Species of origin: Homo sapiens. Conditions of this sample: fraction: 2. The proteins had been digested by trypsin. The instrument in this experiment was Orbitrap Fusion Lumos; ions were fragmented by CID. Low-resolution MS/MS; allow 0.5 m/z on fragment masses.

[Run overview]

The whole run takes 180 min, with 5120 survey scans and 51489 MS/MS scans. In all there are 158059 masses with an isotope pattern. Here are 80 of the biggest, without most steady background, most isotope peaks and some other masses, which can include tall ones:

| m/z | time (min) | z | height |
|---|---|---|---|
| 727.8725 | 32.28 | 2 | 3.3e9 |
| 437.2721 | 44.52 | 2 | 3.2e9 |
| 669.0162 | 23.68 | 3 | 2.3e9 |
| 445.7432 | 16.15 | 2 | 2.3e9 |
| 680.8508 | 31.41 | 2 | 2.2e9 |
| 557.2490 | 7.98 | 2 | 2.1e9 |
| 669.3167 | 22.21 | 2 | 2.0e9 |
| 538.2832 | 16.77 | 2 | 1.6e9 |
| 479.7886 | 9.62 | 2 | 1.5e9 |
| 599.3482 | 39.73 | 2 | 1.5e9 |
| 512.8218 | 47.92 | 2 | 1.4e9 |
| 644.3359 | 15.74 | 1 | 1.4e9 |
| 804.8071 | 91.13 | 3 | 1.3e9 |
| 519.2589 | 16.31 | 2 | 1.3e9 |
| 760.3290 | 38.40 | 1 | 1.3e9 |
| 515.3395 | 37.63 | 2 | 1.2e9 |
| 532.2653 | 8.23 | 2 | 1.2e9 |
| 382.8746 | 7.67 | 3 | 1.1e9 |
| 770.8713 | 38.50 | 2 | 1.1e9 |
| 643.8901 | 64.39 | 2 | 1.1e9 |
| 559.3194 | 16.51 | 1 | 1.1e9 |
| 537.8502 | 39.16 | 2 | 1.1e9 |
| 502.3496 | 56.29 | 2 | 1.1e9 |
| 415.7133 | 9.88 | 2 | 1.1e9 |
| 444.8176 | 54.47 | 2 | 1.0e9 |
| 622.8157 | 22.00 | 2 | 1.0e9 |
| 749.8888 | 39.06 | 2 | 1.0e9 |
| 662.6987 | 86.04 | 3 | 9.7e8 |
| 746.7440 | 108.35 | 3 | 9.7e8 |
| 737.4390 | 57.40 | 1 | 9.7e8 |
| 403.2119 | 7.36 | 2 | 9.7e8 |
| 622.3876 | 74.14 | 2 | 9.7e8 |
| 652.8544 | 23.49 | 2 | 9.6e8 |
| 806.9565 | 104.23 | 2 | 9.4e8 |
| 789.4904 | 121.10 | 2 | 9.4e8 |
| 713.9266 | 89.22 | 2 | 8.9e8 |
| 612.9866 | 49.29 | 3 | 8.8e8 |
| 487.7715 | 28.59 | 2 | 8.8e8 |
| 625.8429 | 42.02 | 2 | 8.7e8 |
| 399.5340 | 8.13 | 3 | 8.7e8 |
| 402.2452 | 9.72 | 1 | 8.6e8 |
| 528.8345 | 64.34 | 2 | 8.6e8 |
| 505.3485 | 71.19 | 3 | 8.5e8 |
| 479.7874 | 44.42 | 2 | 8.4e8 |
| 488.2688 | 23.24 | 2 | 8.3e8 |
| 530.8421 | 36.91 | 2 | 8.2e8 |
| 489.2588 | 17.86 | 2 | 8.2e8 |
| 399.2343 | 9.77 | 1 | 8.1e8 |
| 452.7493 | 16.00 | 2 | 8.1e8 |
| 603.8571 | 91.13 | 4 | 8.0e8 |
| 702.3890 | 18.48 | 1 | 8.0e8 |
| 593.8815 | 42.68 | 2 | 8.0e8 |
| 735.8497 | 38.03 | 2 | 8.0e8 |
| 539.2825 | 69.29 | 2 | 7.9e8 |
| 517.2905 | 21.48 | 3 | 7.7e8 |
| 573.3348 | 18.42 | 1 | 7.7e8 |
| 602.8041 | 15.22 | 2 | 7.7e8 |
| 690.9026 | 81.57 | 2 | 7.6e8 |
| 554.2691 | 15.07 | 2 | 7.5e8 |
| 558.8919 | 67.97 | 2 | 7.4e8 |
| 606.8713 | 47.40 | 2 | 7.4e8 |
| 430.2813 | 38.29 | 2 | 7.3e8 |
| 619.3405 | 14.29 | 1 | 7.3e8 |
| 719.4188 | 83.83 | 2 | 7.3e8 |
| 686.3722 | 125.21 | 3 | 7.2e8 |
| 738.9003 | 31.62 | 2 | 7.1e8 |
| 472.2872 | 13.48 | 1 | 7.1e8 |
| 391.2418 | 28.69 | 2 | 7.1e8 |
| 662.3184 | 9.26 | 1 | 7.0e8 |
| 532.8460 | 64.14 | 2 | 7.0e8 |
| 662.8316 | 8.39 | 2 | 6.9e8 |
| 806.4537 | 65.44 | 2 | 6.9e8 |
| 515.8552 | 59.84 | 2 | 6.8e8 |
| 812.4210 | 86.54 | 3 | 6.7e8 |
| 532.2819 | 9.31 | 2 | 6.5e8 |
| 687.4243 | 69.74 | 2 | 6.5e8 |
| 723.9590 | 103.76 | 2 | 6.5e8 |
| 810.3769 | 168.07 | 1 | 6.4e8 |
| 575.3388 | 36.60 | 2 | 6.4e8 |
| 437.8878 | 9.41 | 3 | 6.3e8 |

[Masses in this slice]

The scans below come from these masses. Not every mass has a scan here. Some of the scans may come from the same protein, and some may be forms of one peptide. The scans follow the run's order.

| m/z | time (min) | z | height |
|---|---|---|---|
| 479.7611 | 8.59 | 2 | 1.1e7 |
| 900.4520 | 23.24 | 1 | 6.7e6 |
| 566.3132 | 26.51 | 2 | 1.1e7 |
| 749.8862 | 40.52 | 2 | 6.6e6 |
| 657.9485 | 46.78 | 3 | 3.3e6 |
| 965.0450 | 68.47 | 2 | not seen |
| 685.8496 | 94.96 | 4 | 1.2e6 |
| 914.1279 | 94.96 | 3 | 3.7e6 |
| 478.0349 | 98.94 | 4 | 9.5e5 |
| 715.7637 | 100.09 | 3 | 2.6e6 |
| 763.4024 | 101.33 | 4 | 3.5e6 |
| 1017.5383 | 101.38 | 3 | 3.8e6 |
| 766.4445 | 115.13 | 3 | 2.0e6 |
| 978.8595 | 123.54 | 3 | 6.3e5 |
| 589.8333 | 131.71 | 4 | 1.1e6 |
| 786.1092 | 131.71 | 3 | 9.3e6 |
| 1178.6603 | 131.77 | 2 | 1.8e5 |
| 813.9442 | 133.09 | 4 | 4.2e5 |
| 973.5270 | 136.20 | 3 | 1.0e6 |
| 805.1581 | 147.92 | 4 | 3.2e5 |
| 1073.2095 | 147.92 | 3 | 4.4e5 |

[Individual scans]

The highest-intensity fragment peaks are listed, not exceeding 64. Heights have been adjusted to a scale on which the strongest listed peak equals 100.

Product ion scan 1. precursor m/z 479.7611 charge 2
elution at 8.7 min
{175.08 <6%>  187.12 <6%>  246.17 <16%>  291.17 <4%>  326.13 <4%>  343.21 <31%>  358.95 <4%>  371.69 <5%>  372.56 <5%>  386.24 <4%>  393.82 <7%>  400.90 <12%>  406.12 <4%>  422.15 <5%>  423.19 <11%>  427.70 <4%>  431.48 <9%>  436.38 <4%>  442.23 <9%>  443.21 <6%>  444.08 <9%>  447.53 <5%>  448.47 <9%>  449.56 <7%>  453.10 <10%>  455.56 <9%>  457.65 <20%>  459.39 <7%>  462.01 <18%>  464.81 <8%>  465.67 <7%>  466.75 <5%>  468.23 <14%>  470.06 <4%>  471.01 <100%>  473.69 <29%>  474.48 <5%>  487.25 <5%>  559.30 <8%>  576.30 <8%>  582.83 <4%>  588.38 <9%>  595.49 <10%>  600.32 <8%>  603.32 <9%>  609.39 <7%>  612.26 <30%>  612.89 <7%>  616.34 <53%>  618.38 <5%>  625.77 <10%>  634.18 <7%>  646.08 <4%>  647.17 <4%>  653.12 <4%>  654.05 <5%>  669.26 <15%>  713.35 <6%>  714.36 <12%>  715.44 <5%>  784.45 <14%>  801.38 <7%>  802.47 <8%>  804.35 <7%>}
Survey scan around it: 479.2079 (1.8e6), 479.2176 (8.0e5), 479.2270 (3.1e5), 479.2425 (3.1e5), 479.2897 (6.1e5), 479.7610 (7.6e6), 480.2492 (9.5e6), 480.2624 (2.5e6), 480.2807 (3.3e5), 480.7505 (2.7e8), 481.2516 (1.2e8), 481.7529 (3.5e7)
Interpretation: [TMT6plex]-EEAGAPR - less likely
Annotated peaks: y1 at 175.08, y3 at 343.21, p-H2O^2+ at 471.01, b3 at 559.30, a4 at 588.38, y6 at 600.32, b4 at 616.34, b5-H2O at 669.26, b6 at 784.45

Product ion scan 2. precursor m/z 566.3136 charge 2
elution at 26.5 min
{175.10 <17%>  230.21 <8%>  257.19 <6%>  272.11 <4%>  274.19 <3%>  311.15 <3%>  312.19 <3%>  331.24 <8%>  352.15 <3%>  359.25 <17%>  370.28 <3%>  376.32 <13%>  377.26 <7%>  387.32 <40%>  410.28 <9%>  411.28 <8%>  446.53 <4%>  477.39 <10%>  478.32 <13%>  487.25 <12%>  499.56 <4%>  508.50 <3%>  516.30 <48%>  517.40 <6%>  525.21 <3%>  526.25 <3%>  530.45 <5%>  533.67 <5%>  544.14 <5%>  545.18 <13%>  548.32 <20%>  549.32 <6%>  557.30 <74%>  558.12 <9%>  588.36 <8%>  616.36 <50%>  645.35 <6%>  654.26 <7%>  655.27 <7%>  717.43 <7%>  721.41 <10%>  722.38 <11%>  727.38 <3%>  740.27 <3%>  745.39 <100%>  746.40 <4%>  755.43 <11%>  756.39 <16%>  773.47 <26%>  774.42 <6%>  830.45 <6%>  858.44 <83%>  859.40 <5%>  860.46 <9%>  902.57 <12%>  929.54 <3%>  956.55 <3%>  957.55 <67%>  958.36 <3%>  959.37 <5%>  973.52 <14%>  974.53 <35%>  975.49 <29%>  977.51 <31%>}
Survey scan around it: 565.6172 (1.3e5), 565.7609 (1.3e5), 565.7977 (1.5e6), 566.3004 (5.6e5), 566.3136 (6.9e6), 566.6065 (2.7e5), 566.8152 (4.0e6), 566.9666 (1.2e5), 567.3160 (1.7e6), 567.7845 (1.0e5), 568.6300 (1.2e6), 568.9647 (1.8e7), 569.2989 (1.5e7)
Interpretation: [TMT6plex]-EQEEIVR - almost certain
Annotated peaks: y1 at 175.10, y2-NH3 at 257.19, y2 at 274.19, a1 at 331.24, b1 at 359.25, y3-NH3 at 370.28, y3 at 387.32, b2 at 487.25, y4 at 516.30, y4 13C at 517.40, p-H2O^2+ at 557.30, a3 at 588.36, b3 at 616.36, y5 at 645.35, a4 at 717.43, b4-H2O at 727.38, b4 at 745.39, b4 13C at 746.40, y6-H2O at 755.43, y6-NH3 at 756.39, y6 at 773.47, y6 13C at 774.42, a5 at 830.45, b5 at 858.44, b5 13C at 859.40, a6 at 929.54, b6 at 957.55, b6 13C at 958.36

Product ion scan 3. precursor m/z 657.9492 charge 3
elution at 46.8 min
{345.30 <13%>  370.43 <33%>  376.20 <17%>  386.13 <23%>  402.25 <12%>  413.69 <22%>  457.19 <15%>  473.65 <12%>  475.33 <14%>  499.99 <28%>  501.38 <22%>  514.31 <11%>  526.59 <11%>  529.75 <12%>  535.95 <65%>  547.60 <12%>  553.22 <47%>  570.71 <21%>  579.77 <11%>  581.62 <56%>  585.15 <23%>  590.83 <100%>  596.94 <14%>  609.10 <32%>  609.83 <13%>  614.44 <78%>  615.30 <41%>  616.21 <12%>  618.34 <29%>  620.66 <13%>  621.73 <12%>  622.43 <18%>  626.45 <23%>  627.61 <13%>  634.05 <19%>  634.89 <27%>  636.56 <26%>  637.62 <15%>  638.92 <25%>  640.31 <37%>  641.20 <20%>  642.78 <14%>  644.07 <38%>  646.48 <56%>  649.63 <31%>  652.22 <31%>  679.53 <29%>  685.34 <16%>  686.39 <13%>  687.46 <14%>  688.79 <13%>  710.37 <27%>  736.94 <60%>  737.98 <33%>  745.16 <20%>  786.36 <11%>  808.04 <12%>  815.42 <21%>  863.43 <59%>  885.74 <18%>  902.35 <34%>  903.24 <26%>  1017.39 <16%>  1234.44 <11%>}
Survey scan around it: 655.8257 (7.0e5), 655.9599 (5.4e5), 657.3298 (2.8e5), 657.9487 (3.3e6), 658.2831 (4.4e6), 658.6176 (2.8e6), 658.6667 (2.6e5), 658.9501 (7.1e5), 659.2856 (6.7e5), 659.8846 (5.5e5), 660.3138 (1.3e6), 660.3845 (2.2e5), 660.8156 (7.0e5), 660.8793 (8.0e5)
Interpretation: [TMT6plex]-DAHWSEDSEADC[Carbamidomethyl]HAL - almost certain
Annotated peaks: b1 at 345.30, b4^2+ at 370.43, b5^2+ at 413.69, b7^2+ at 535.95, b3 at 553.22, b13^3+ at 590.83, b14^3+ at 614.44, b9-H2O^2+ at 634.89, b9^2+ at 644.07, p-H2O^3+ at 652.22, b10^2+ at 679.53, y12^2+ at 710.37, b11^2+ at 736.94, y7 at 815.42, b13^2+ at 885.74, y8 at 902.35, y9 at 1017.39

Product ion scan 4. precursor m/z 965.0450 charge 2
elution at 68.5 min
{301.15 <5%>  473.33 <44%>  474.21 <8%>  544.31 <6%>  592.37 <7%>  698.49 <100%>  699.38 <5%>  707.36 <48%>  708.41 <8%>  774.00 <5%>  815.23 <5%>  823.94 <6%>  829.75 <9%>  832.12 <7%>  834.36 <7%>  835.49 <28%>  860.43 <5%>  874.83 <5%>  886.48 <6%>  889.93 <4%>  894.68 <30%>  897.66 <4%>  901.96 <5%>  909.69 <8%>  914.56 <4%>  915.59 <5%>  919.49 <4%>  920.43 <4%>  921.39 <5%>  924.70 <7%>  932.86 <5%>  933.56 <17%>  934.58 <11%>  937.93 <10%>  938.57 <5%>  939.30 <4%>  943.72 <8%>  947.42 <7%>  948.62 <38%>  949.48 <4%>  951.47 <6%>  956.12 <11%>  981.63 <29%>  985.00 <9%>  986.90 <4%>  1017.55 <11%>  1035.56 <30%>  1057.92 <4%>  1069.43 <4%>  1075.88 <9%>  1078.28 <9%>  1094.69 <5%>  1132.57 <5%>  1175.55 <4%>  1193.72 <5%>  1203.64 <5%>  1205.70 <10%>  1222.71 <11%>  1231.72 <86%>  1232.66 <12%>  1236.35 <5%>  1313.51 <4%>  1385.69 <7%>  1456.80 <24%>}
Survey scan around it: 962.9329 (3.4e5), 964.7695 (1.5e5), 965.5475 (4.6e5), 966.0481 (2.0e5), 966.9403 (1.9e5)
Interpretation: [TMT6plex]-AYQDQISPVPGAPK[TMT6plex] - almost certain
Annotated peaks: b1 at 301.15, y2 at 473.33, y2 13C at 474.21, y3 at 544.31, b3 at 592.37, y5 at 698.49, y5 13C at 699.38, b4 at 707.36, b4 13C at 708.41, y13^2+ at 815.23, b5 at 835.49, y7 at 894.68, b6 at 948.62, b6 13C at 949.48, p-H2O^2+ at 956.12, y8 at 981.63, b7-H2O at 1017.55, b7 at 1035.56, y9 at 1094.69, b8 at 1132.57, y10-NH3 at 1205.70, y10 at 1222.71, b9 at 1231.72, b9 13C at 1232.66, b11 at 1385.69, b12 at 1456.80

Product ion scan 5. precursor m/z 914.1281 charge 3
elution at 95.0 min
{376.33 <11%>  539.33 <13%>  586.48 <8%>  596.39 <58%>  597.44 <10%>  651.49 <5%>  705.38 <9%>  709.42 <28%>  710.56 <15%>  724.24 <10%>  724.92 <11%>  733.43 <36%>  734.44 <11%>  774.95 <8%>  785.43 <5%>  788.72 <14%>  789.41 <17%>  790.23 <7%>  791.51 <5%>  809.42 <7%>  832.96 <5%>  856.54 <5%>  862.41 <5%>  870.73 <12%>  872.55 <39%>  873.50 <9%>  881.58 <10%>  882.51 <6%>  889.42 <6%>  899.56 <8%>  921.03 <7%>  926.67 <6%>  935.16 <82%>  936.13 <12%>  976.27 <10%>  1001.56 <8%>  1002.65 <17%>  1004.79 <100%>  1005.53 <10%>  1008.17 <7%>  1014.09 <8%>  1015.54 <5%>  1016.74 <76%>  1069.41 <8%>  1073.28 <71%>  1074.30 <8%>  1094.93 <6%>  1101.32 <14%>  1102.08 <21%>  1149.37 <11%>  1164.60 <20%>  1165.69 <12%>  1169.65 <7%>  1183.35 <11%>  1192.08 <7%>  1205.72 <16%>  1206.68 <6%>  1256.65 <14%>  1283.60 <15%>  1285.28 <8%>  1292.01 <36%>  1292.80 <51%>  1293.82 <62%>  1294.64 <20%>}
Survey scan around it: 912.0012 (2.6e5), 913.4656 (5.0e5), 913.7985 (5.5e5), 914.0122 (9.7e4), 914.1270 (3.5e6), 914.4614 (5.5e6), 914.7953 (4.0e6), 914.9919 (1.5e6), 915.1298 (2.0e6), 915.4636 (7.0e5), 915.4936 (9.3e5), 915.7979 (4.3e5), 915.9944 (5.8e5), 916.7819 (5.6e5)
Interpretation: [TMT6plex]-TLC[Carbamidomethyl]EGPQRFEEYEYLGYK[TMT6plex] - almost certain
Annotated peaks: y1 at 376.33, y2 at 539.33, b8^2+ at 586.48, y3 at 596.39, y3 13C at 597.44, a4 at 705.38, y4 at 709.42, y4 13C at 710.56, b4 at 733.43, b4 13C at 734.44, y10^2+ at 785.43, b12^2+ at 870.73, y5 at 872.55, y5 13C at 873.50, b13^2+ at 935.16, y13^2+ at 976.27, y6 at 1001.56, y14^2+ at 1004.79, b7 at 1015.54, b14^2+ at 1016.74, y15^2+ at 1069.41, b15^2+ at 1073.28, y16^2+ at 1149.37, y7 at 1164.60, y7 13C at 1165.69, b17^2+ at 1183.35, y17^2+ at 1205.72, y8 at 1293.82, y8 13C at 1294.64

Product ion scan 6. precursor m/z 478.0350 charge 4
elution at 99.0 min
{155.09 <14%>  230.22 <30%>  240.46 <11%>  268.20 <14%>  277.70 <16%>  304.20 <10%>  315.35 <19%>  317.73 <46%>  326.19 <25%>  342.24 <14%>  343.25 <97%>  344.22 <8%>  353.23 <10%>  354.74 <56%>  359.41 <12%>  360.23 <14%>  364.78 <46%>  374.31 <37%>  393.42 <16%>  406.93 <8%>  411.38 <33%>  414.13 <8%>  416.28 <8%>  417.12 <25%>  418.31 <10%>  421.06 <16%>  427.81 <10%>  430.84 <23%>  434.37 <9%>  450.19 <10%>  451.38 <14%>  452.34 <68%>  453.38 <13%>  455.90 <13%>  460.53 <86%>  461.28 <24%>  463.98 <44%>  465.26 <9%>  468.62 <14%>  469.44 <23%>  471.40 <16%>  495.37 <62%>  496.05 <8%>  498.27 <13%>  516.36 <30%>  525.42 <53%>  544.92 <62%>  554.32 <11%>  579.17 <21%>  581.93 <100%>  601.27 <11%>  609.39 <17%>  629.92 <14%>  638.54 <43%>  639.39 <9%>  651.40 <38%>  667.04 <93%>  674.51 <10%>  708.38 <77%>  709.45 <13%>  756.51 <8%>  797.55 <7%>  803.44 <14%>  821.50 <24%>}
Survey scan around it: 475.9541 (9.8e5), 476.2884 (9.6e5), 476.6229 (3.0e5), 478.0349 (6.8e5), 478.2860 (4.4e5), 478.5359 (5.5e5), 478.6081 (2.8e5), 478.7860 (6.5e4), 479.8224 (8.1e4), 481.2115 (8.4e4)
Interpretation: [TMT6plex]-LHPGLLEVLGPHLER - almost certain
Annotated peaks: y4^2+ at 277.70, y2 at 304.20, a1 at 315.35, b4^2+ at 317.73, y5^2+ at 326.19, b1 at 343.25, y6^2+ at 354.74, b5^2+ at 374.31, y7^2+ at 411.38, y3 at 417.12, y3 13C at 418.31, b6^2+ at 430.84, a2 at 452.34, y8^2+ at 460.53, b7^2+ at 495.37, y9^2+ at 525.42, b8^2+ at 544.92, y4 at 554.32, y10^2+ at 581.93, y11^2+ at 638.54, y5 at 651.40, y12^2+ at 667.04, y6 at 708.38, y6 13C at 709.45, b13^2+ or y7-H2O at 803.44, y7 at 821.50

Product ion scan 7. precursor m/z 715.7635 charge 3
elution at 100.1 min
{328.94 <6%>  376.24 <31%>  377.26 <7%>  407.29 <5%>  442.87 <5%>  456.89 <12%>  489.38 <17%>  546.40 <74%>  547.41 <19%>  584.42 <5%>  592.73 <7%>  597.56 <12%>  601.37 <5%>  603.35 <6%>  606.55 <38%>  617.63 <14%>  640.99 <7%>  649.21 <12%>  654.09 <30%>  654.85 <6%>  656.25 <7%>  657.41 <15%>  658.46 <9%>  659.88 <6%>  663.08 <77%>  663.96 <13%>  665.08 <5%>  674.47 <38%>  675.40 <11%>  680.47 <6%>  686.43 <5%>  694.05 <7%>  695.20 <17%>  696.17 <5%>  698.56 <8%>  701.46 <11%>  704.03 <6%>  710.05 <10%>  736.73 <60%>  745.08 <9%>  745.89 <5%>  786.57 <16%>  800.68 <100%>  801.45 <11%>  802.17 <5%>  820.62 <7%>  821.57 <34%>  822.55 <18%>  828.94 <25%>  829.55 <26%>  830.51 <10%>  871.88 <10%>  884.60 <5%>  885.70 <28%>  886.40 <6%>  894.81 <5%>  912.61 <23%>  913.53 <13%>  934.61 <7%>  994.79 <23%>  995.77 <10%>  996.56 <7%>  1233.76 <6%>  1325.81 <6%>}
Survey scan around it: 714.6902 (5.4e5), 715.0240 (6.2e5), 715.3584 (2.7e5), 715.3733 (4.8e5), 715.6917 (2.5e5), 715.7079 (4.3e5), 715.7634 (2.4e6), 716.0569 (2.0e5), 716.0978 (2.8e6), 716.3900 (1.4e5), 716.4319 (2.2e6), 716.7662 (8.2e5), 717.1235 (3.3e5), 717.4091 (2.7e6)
Interpretation: [TMT6plex]-SRPGSVVPTTLFQGIK[TMT6plex] - almost certain
Annotated peaks: y1 at 376.24, y1 13C at 377.26, b6^2+ at 407.29, b7^2+ at 456.89, y2 at 489.38, y3 at 546.40, y3 13C at 547.41, b10-H2O^2+ at 597.56, b10^2+ at 606.55, y9^2+ at 617.63, b11-H2O^2+ at 654.09, y4-NH3 at 657.41, b11^2+ at 663.08, y4 at 674.47, y4 13C at 675.40, a5 at 686.43, p-H2O^3+ at 710.05, b12^2+ at 736.73, b13^2+ at 800.68, y5 at 821.57, y5 13C at 822.55, b14^2+ at 828.94, a7 at 884.60, b15^2+ at 885.70, b7 at 912.61, b7 13C at 913.53, y6 at 934.61, y9 at 1233.76

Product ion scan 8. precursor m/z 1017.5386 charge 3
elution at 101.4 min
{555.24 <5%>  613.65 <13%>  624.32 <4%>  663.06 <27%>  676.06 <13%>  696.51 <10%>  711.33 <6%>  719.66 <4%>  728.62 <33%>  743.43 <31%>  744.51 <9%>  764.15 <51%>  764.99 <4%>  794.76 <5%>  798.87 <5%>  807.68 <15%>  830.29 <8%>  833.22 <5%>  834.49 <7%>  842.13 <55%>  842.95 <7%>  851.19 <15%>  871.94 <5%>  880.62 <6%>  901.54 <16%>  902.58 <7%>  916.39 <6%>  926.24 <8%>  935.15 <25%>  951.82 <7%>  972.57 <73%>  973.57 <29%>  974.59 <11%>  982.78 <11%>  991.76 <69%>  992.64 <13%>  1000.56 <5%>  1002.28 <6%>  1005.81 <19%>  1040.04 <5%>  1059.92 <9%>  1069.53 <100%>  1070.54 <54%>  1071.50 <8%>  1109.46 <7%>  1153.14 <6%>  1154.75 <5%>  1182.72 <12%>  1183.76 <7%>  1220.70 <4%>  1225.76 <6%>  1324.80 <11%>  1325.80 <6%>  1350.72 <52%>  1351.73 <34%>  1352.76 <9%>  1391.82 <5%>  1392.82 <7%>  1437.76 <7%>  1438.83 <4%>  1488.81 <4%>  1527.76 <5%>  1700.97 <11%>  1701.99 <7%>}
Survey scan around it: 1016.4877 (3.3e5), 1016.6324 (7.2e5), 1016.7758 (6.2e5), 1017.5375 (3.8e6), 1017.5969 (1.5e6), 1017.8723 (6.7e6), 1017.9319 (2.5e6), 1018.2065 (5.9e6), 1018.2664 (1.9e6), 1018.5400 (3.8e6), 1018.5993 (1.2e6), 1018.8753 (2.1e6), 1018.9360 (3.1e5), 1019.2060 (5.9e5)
Interpretation: [TMT6plex]-TAPTSTIAPGVVMASSPALPTQPAEEAAR - highly likely
Annotated peaks: b11^2+ at 613.65, b12^2+ at 663.06, y13^2+ at 676.06, b13^2+ at 728.62, y7 at 743.43, y7 13C at 744.51, b14^2+ at 764.15, b15^2+ at 807.68, b16-H2O^2+ at 842.13, b16^2+ at 851.19, b7 at 901.54, b7 13C at 902.58, b18^2+ at 935.15, b8 or y9 at 972.57, b19-H2O^2+ or y20-H2O^2+ at 982.78, b19^2+ or y20^2+ at 991.76, y10 at 1069.53, y10 13C at 1070.54, b22^2+ at 1154.75, y11 or y24^2+ at 1182.72, b11 at 1225.76, b12 at 1324.80, b12 13C at 1325.80, y13 at 1350.72, y13 13C at 1351.73, y14 at 1437.76, b16 at 1700.97, b16 13C at 1701.99

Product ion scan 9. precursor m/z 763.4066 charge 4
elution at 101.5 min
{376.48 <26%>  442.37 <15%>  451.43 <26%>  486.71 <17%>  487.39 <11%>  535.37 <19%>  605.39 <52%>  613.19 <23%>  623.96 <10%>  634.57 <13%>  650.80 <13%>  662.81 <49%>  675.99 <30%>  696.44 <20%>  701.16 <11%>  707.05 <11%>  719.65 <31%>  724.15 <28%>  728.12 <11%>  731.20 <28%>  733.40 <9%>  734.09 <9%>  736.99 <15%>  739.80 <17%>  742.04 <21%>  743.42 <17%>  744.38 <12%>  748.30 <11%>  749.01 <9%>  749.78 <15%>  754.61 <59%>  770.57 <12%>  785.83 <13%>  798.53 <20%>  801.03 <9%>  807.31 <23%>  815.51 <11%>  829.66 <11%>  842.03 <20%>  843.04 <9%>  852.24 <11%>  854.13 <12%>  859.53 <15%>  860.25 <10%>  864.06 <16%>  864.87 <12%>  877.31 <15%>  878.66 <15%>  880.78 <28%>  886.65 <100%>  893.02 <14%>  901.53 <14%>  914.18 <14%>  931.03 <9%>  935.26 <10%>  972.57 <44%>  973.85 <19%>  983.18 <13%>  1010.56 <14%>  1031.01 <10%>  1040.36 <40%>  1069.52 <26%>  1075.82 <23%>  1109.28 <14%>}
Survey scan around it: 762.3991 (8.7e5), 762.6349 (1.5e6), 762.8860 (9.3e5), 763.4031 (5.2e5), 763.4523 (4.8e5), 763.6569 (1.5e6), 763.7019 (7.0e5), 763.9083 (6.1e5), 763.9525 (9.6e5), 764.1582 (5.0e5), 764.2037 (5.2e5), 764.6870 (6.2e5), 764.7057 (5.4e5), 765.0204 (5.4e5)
Same neutral mass as scan 8, at another charge and at about the same time. Recurring here: scan 8's b7, b18^2+, y7, y10 and y13^2+.
Interpretation: [TMT6plex]-TAPTSTIAPGVVMASSPALPTQPAEEAAR - highly likely
Annotated peaks: y13^2+ at 675.99, y14^2+ at 719.65, y7 at 743.42, y16^2+ or b15-H2O^2+ at 798.53, y17^2+ at 864.06, b7 at 901.53, b18^2+ at 935.26, b8 or y9 at 972.57, b20^2+ or y21^2+ at 1040.36, y10 at 1069.52, y22^2+ at 1075.82

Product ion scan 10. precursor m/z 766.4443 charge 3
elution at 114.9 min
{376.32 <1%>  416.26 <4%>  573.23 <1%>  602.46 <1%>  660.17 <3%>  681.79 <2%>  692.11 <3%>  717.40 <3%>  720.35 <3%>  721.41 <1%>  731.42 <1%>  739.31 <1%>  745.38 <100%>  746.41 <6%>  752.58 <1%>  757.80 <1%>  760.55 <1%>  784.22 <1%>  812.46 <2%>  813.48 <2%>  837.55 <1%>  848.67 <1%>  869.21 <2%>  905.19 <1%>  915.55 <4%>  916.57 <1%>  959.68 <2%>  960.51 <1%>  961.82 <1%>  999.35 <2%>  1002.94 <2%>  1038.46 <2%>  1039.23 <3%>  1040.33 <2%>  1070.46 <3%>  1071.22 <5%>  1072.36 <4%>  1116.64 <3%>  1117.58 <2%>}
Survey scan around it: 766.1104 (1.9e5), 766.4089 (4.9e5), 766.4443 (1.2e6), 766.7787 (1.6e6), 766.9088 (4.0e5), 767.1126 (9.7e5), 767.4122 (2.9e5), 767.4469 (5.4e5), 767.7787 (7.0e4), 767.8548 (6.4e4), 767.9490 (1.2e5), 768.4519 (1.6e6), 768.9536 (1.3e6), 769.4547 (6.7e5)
Interpretation: [TMT6plex]-AMEGIFM[Oxidation]K[TMT6plex]PSELLK[TMT6plex] - more likely than not; else [TMT6plex]-AM[Oxidation]EGIFMK[TMT6plex]PSELLK[TMT6plex] - less likely
The doubt is over which residue is modified.
Annotated peaks for the leading candidate: b8^2+ at 692.11, y6 at 915.55, y6 13C at 916.57

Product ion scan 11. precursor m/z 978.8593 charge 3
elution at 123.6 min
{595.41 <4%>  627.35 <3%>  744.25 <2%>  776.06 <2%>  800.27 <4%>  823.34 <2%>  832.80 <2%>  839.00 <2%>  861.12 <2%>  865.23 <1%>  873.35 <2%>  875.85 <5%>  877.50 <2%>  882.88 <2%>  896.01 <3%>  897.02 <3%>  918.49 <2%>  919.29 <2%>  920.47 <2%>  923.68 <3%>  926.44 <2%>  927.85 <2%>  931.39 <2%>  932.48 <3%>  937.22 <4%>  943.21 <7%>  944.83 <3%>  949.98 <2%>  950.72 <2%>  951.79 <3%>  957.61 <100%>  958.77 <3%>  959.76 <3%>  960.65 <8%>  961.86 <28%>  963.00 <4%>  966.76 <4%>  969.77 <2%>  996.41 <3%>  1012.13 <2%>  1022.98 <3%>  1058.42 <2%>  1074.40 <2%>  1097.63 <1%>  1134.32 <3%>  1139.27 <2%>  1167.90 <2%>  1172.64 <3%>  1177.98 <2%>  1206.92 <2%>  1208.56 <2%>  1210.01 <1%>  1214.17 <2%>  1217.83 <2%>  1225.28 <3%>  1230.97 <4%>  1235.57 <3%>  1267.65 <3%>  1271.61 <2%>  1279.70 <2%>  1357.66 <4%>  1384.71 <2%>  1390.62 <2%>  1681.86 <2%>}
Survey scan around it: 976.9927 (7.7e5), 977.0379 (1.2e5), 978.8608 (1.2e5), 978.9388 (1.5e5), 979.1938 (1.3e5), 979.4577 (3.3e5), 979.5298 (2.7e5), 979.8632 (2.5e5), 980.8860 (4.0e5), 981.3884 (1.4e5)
Interpretation: [TMT6plex]-YEGLM[Oxidation]GK[TMT6plex]PSILTYQYAEDLIR - highly likely
Annotated peaks: b10^2+ at 776.06, b18^2+ at 1267.65, y10 at 1271.61, y11 at 1384.71, y14 at 1681.86

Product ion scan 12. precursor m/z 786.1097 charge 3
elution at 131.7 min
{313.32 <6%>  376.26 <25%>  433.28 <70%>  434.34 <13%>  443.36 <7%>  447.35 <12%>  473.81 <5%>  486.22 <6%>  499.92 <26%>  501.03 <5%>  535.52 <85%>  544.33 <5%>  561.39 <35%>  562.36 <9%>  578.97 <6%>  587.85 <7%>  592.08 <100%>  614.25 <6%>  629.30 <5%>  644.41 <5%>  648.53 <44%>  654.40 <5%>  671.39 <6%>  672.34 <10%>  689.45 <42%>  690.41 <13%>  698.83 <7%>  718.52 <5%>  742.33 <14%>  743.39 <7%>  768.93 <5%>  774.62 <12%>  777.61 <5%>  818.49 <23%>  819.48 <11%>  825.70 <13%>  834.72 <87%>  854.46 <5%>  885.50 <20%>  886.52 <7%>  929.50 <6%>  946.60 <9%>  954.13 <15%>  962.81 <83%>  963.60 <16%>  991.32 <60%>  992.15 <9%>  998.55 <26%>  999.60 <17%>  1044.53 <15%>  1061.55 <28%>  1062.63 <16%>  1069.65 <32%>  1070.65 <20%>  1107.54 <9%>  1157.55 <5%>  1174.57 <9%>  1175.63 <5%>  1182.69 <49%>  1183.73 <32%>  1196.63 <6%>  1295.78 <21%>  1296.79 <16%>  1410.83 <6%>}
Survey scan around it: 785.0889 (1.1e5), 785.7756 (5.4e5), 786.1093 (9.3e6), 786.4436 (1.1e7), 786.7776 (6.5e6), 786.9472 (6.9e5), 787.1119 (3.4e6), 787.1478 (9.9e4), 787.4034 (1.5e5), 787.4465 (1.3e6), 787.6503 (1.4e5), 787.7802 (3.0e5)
Interpretation: [TMT6plex]-IQADEVIAILDQEQQGK[TMT6plex] - almost certain
Annotated peaks: y1 at 376.26, y2 at 433.28, y2 13C at 434.34, a2 at 443.36, y6^2+ at 473.81, b7^2+ at 499.92, b8^2+ at 535.52, y3-NH3 at 544.33, y3 at 561.39, y3 13C at 562.36, y8-H2O^2+ at 578.97, y8^2+ at 587.85, b9^2+ at 592.08, y9^2+ at 644.41, b10^2+ at 648.53, y4-NH3 at 672.34, y4 at 689.45, y4 13C at 690.41, y5 at 818.49, y5 13C at 819.48, b13-H2O^2+ at 825.70, b13^2+ at 834.72, b6 at 885.50, b6 13C at 886.52, y6-NH3 at 929.50, y6 at 946.60, b15^2+ at 962.81, b16^2+ at 991.32, b7 at 998.55, b7 13C at 999.60, y7-NH3 at 1044.53, y7 at 1061.55, y7 13C at 1062.63, b8 at 1069.65, b8 13C at 1070.65, y8 at 1174.57, y8 13C at 1175.63, b9 at 1182.69, b9 13C at 1183.73, b10 at 1295.78, b10 13C at 1296.79, b11 at 1410.83

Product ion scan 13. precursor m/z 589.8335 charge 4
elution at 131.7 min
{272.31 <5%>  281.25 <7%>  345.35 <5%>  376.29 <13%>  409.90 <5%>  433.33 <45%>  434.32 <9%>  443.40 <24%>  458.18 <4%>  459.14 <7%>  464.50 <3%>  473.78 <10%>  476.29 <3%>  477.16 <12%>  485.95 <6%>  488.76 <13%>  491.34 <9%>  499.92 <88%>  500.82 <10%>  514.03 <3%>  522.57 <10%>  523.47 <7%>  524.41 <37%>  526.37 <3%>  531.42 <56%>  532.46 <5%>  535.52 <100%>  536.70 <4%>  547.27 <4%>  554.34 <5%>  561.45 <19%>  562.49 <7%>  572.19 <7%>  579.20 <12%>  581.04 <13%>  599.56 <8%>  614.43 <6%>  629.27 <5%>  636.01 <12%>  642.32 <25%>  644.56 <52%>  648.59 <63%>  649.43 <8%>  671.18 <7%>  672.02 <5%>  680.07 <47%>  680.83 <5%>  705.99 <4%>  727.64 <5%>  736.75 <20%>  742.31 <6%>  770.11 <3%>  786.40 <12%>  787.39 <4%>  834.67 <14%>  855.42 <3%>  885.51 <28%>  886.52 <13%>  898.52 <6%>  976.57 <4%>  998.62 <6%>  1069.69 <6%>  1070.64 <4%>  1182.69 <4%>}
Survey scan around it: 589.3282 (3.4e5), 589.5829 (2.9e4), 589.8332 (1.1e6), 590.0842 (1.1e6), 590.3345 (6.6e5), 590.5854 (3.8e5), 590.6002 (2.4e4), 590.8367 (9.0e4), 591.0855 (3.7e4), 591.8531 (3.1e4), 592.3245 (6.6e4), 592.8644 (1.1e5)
Same neutral mass as scan 12, in a different charge state and at about the same time. Shared peaks include scan 12's b9, b10^2+, b13^2+, y1, y2, y3, y6^2+ and y9^2+.
Interpretation: [TMT6plex]-IQADEVIAILDQEQQGK[TMT6plex] - almost certain
Annotated peaks: y3^2+ at 281.25, y4^2+ at 345.35, y1 at 376.29, y5^2+ at 409.90, y2 at 433.33, y2 13C at 434.32, a2 or b6^2+ at 443.40, y6^2+ at 473.78, b7^2+ at 499.92, b3-H2O at 524.41, b8-H2O^2+ at 526.37, y7^2+ at 531.42, b8^2+ at 535.52, y3 at 561.45, y3 13C at 562.49, y9^2+ at 644.56, b10^2+ at 648.59, y10^2+ at 680.07, b11^2+ at 705.99, y11^2+ at 736.75, b12^2+ at 770.11, b5 at 786.40, b5 13C at 787.39, b13^2+ at 834.67, b6 at 885.51, b6 13C at 886.52, b14^2+ at 898.52, b7 at 998.62, b8 at 1069.69, b8 13C at 1070.64, b9 at 1182.69

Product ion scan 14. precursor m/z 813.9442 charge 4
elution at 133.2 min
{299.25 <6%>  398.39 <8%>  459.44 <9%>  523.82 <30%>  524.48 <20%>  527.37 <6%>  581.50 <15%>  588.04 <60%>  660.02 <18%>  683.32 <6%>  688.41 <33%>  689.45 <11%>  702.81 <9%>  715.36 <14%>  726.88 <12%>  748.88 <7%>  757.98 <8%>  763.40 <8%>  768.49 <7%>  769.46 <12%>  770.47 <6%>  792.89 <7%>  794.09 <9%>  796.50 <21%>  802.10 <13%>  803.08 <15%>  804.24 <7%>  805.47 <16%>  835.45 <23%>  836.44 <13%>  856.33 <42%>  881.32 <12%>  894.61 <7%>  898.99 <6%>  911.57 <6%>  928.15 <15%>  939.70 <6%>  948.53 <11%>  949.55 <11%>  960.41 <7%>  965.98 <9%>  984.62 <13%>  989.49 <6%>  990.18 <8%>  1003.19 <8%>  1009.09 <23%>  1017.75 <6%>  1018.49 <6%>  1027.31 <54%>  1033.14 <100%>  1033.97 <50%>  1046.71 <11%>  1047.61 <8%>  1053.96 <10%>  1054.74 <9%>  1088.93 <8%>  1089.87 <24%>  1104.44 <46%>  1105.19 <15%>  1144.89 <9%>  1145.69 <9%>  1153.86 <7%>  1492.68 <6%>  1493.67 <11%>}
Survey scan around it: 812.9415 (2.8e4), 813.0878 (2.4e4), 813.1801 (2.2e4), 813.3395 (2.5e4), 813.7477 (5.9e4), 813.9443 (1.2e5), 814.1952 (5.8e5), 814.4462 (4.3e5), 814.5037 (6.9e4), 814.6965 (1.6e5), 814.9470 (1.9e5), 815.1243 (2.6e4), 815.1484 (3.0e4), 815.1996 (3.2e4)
Interpretation: [TMT6plex]-ELTDFLQAETDK[TMT6plex]LEDEK[TMT6plex]SGLQR - almost certain
Annotated peaks: y3-H2O at 398.39, y6^2+ at 459.44, y7^2+ at 523.82, y8^2+ at 581.50, y11^3+ at 588.04, y13^3+ at 660.02, b4 at 688.41, b4 13C at 689.45, y14^3+ or y10^2+ at 702.81, y16^3+ at 769.46, b5 at 835.45, b5 13C at 836.44, y11^2+ at 881.32, y20^3+ at 928.15, b6 at 948.53, y13^2+ at 989.49, b21^3+ at 1027.31, y7 or b14^2+ at 1046.71, y14^2+ at 1053.96, y15^2+ at 1088.93, b15^2+ at 1104.44, b11 at 1492.68

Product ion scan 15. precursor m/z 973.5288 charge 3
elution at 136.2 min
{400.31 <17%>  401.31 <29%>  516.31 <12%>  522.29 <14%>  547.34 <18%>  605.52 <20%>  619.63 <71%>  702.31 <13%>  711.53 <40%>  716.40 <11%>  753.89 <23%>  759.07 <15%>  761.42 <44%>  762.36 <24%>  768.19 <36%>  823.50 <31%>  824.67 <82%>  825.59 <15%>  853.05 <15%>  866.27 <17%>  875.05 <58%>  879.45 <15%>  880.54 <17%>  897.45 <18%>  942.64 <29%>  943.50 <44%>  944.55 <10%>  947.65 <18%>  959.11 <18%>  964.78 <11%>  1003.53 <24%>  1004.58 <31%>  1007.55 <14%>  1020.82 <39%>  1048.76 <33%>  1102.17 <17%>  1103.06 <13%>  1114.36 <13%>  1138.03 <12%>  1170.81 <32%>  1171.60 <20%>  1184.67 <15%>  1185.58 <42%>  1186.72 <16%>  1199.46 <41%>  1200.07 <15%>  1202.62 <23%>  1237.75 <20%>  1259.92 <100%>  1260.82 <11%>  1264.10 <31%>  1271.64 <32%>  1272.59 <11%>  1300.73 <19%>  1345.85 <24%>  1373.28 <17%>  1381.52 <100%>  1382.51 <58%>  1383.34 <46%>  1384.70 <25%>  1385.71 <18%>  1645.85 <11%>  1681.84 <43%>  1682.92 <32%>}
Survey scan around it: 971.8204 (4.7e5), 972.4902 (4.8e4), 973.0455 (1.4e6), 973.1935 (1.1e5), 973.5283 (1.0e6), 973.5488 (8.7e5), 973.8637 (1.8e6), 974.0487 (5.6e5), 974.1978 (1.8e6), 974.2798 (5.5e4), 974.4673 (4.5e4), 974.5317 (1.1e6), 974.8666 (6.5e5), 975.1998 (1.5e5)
Compared with scan 11, this peptide measures about 15.99 Da lighter. Shared peaks include scan 11's y10, y11 and y14. Shifted by that mass, divided by the ion's charge: scan 11's b10^2+ to 768.19, b18^2+ to 1259.92.
Interpretation: [TMT6plex]-YEGLMGK[TMT6plex]PSILTYQYAEDLIR - almost certain
Annotated peaks: y3 at 401.31, y4 at 516.31, b2 at 522.29, b7^2+ at 619.63, b9^2+ at 711.53, y6 at 716.40, b10-H2O^2+ at 759.07, b10^2+ at 768.19, b5 at 823.50, b11^2+ at 824.67, b12^2+ at 875.05, y7 at 879.45, b6 at 880.54, b13-H2O^2+ at 947.65, y8 at 1007.55, b14^2+ at 1020.82, y16^2+ at 1048.76, b15^2+ at 1102.17, y17^2+ at 1114.36, b16^2+ at 1138.03, y18^2+ at 1170.81, y19^2+ at 1199.46, b17^2+ at 1202.62, b7 at 1237.75, b18^2+ at 1259.92, y20^2+ at 1264.10, y10 at 1271.64, y10 13C at 1272.59, y11 at 1384.70, y11 13C at 1385.71, y14 at 1681.84, y14 13C at 1682.92

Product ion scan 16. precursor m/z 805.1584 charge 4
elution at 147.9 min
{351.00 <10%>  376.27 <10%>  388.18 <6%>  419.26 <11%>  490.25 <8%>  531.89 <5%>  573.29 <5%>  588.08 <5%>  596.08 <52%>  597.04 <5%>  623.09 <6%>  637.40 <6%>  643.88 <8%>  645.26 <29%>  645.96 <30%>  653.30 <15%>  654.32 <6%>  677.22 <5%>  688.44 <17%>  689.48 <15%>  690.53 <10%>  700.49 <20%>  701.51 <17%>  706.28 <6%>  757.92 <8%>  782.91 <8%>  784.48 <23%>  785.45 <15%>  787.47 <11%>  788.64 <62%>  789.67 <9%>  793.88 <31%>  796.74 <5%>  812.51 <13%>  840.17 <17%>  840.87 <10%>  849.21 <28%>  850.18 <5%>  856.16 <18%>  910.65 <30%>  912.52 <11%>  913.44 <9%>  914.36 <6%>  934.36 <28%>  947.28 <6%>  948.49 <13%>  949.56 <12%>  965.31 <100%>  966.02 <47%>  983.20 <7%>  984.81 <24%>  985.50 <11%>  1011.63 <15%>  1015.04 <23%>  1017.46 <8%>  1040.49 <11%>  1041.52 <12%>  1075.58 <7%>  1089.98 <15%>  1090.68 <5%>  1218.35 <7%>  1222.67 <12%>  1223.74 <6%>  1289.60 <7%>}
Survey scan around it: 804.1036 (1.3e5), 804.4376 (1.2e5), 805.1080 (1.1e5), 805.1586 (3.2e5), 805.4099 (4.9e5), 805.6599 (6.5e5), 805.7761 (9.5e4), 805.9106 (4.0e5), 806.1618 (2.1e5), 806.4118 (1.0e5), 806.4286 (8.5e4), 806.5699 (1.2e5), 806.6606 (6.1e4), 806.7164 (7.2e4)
Interpretation: [TMT6plex]-LTEDLFNQVPGIHC[Carbamidomethyl]NPLQGAMYAFPR - highly likely
Annotated peaks: y3 at 419.26, y4 at 490.25, b3 at 573.29, b8^2+ at 596.08, y17^3+ at 643.88, y5 at 653.30, y5 13C at 654.32, b4 at 688.44, y6 at 784.48, y6 13C at 785.45, y8 at 912.52, b6 at 948.49, y17^2+ at 965.31, b15^2+ at 984.81, y9 at 1040.49, b17^2+ at 1089.98, b9 at 1289.60

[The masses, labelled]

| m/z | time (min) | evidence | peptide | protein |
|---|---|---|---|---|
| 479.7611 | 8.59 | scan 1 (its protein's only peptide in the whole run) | [TMT6plex]-EEAGAPR (only a guess) | PPFIA3, if the peptide is right (rests on one peptide) |
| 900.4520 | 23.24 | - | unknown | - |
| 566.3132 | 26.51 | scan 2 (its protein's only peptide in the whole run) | [TMT6plex]-EQEEIVR | ITSN2 (rests on one peptide) |
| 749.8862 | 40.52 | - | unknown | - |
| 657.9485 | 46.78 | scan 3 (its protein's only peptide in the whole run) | [TMT6plex]-DAHWSEDSEADC[Carbamidomethyl]HAL | NUDT9 (rests on one peptide) |
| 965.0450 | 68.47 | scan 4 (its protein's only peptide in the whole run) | [TMT6plex]-AYQDQISPVPGAPK[TMT6plex] | MRTFA (rests on one peptide) |
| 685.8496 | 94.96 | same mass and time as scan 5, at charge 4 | [TMT6plex]-TLC[Carbamidomethyl]EGPQRFEEYEYLGYK[TMT6plex] | P3H2 |
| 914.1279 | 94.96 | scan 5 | [TMT6plex]-TLC[Carbamidomethyl]EGPQRFEEYEYLGYK[TMT6plex] | P3H2 |
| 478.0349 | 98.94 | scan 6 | [TMT6plex]-LHPGLLEVLGPHLER | TOR3A |
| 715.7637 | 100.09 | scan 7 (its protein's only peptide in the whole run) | [TMT6plex]-SRPGSVVPTTLFQGIK[TMT6plex] | USP33 (rests on one peptide) |
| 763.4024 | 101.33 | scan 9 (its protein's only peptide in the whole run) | [TMT6plex]-TAPTSTIAPGVVMASSPALPTQPAEEAAR | CREB1 (rests on one peptide) |
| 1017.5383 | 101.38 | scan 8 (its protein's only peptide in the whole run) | [TMT6plex]-TAPTSTIAPGVVMASSPALPTQPAEEAAR | CREB1 (rests on one peptide) |
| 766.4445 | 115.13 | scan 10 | [TMT6plex]-AMEGIFM[Oxidation]K[TMT6plex]PSELLK[TMT6plex] (site uncertain) | SDF2 |
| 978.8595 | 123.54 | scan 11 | [TMT6plex]-YEGLM[Oxidation]GK[TMT6plex]PSILTYQYAEDLIR | HDHD5 |
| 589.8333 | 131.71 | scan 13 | [TMT6plex]-IQADEVIAILDQEQQGK[TMT6plex] | P3H2 |
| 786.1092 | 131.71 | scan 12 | [TMT6plex]-IQADEVIAILDQEQQGK[TMT6plex] | P3H2 |
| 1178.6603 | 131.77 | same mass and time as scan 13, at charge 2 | [TMT6plex]-IQADEVIAILDQEQQGK[TMT6plex] | P3H2 |
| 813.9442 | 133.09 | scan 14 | [TMT6plex]-ELTDFLQAETDK[TMT6plex]LEDEK[TMT6plex]SGLQR | FOSL1 |
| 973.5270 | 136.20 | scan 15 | [TMT6plex]-YEGLMGK[TMT6plex]PSILTYQYAEDLIR | HDHD5 |
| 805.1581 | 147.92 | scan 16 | [TMT6plex]-LTEDLFNQVPGIHC[Carbamidomethyl]NPLQGAMYAFPR | GPT2 |
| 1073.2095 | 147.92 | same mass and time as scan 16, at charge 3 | [TMT6plex]-LTEDLFNQVPGIHC[Carbamidomethyl]NPLQGAMYAFPR | GPT2 |

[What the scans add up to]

- Scans 5, 12 and 13: 2 peptides of Prolyl 3-hydroxylase 2 (P3H2, Q8IVL5). These scans cover residues 249-266 and 681-697 of its 708 residues.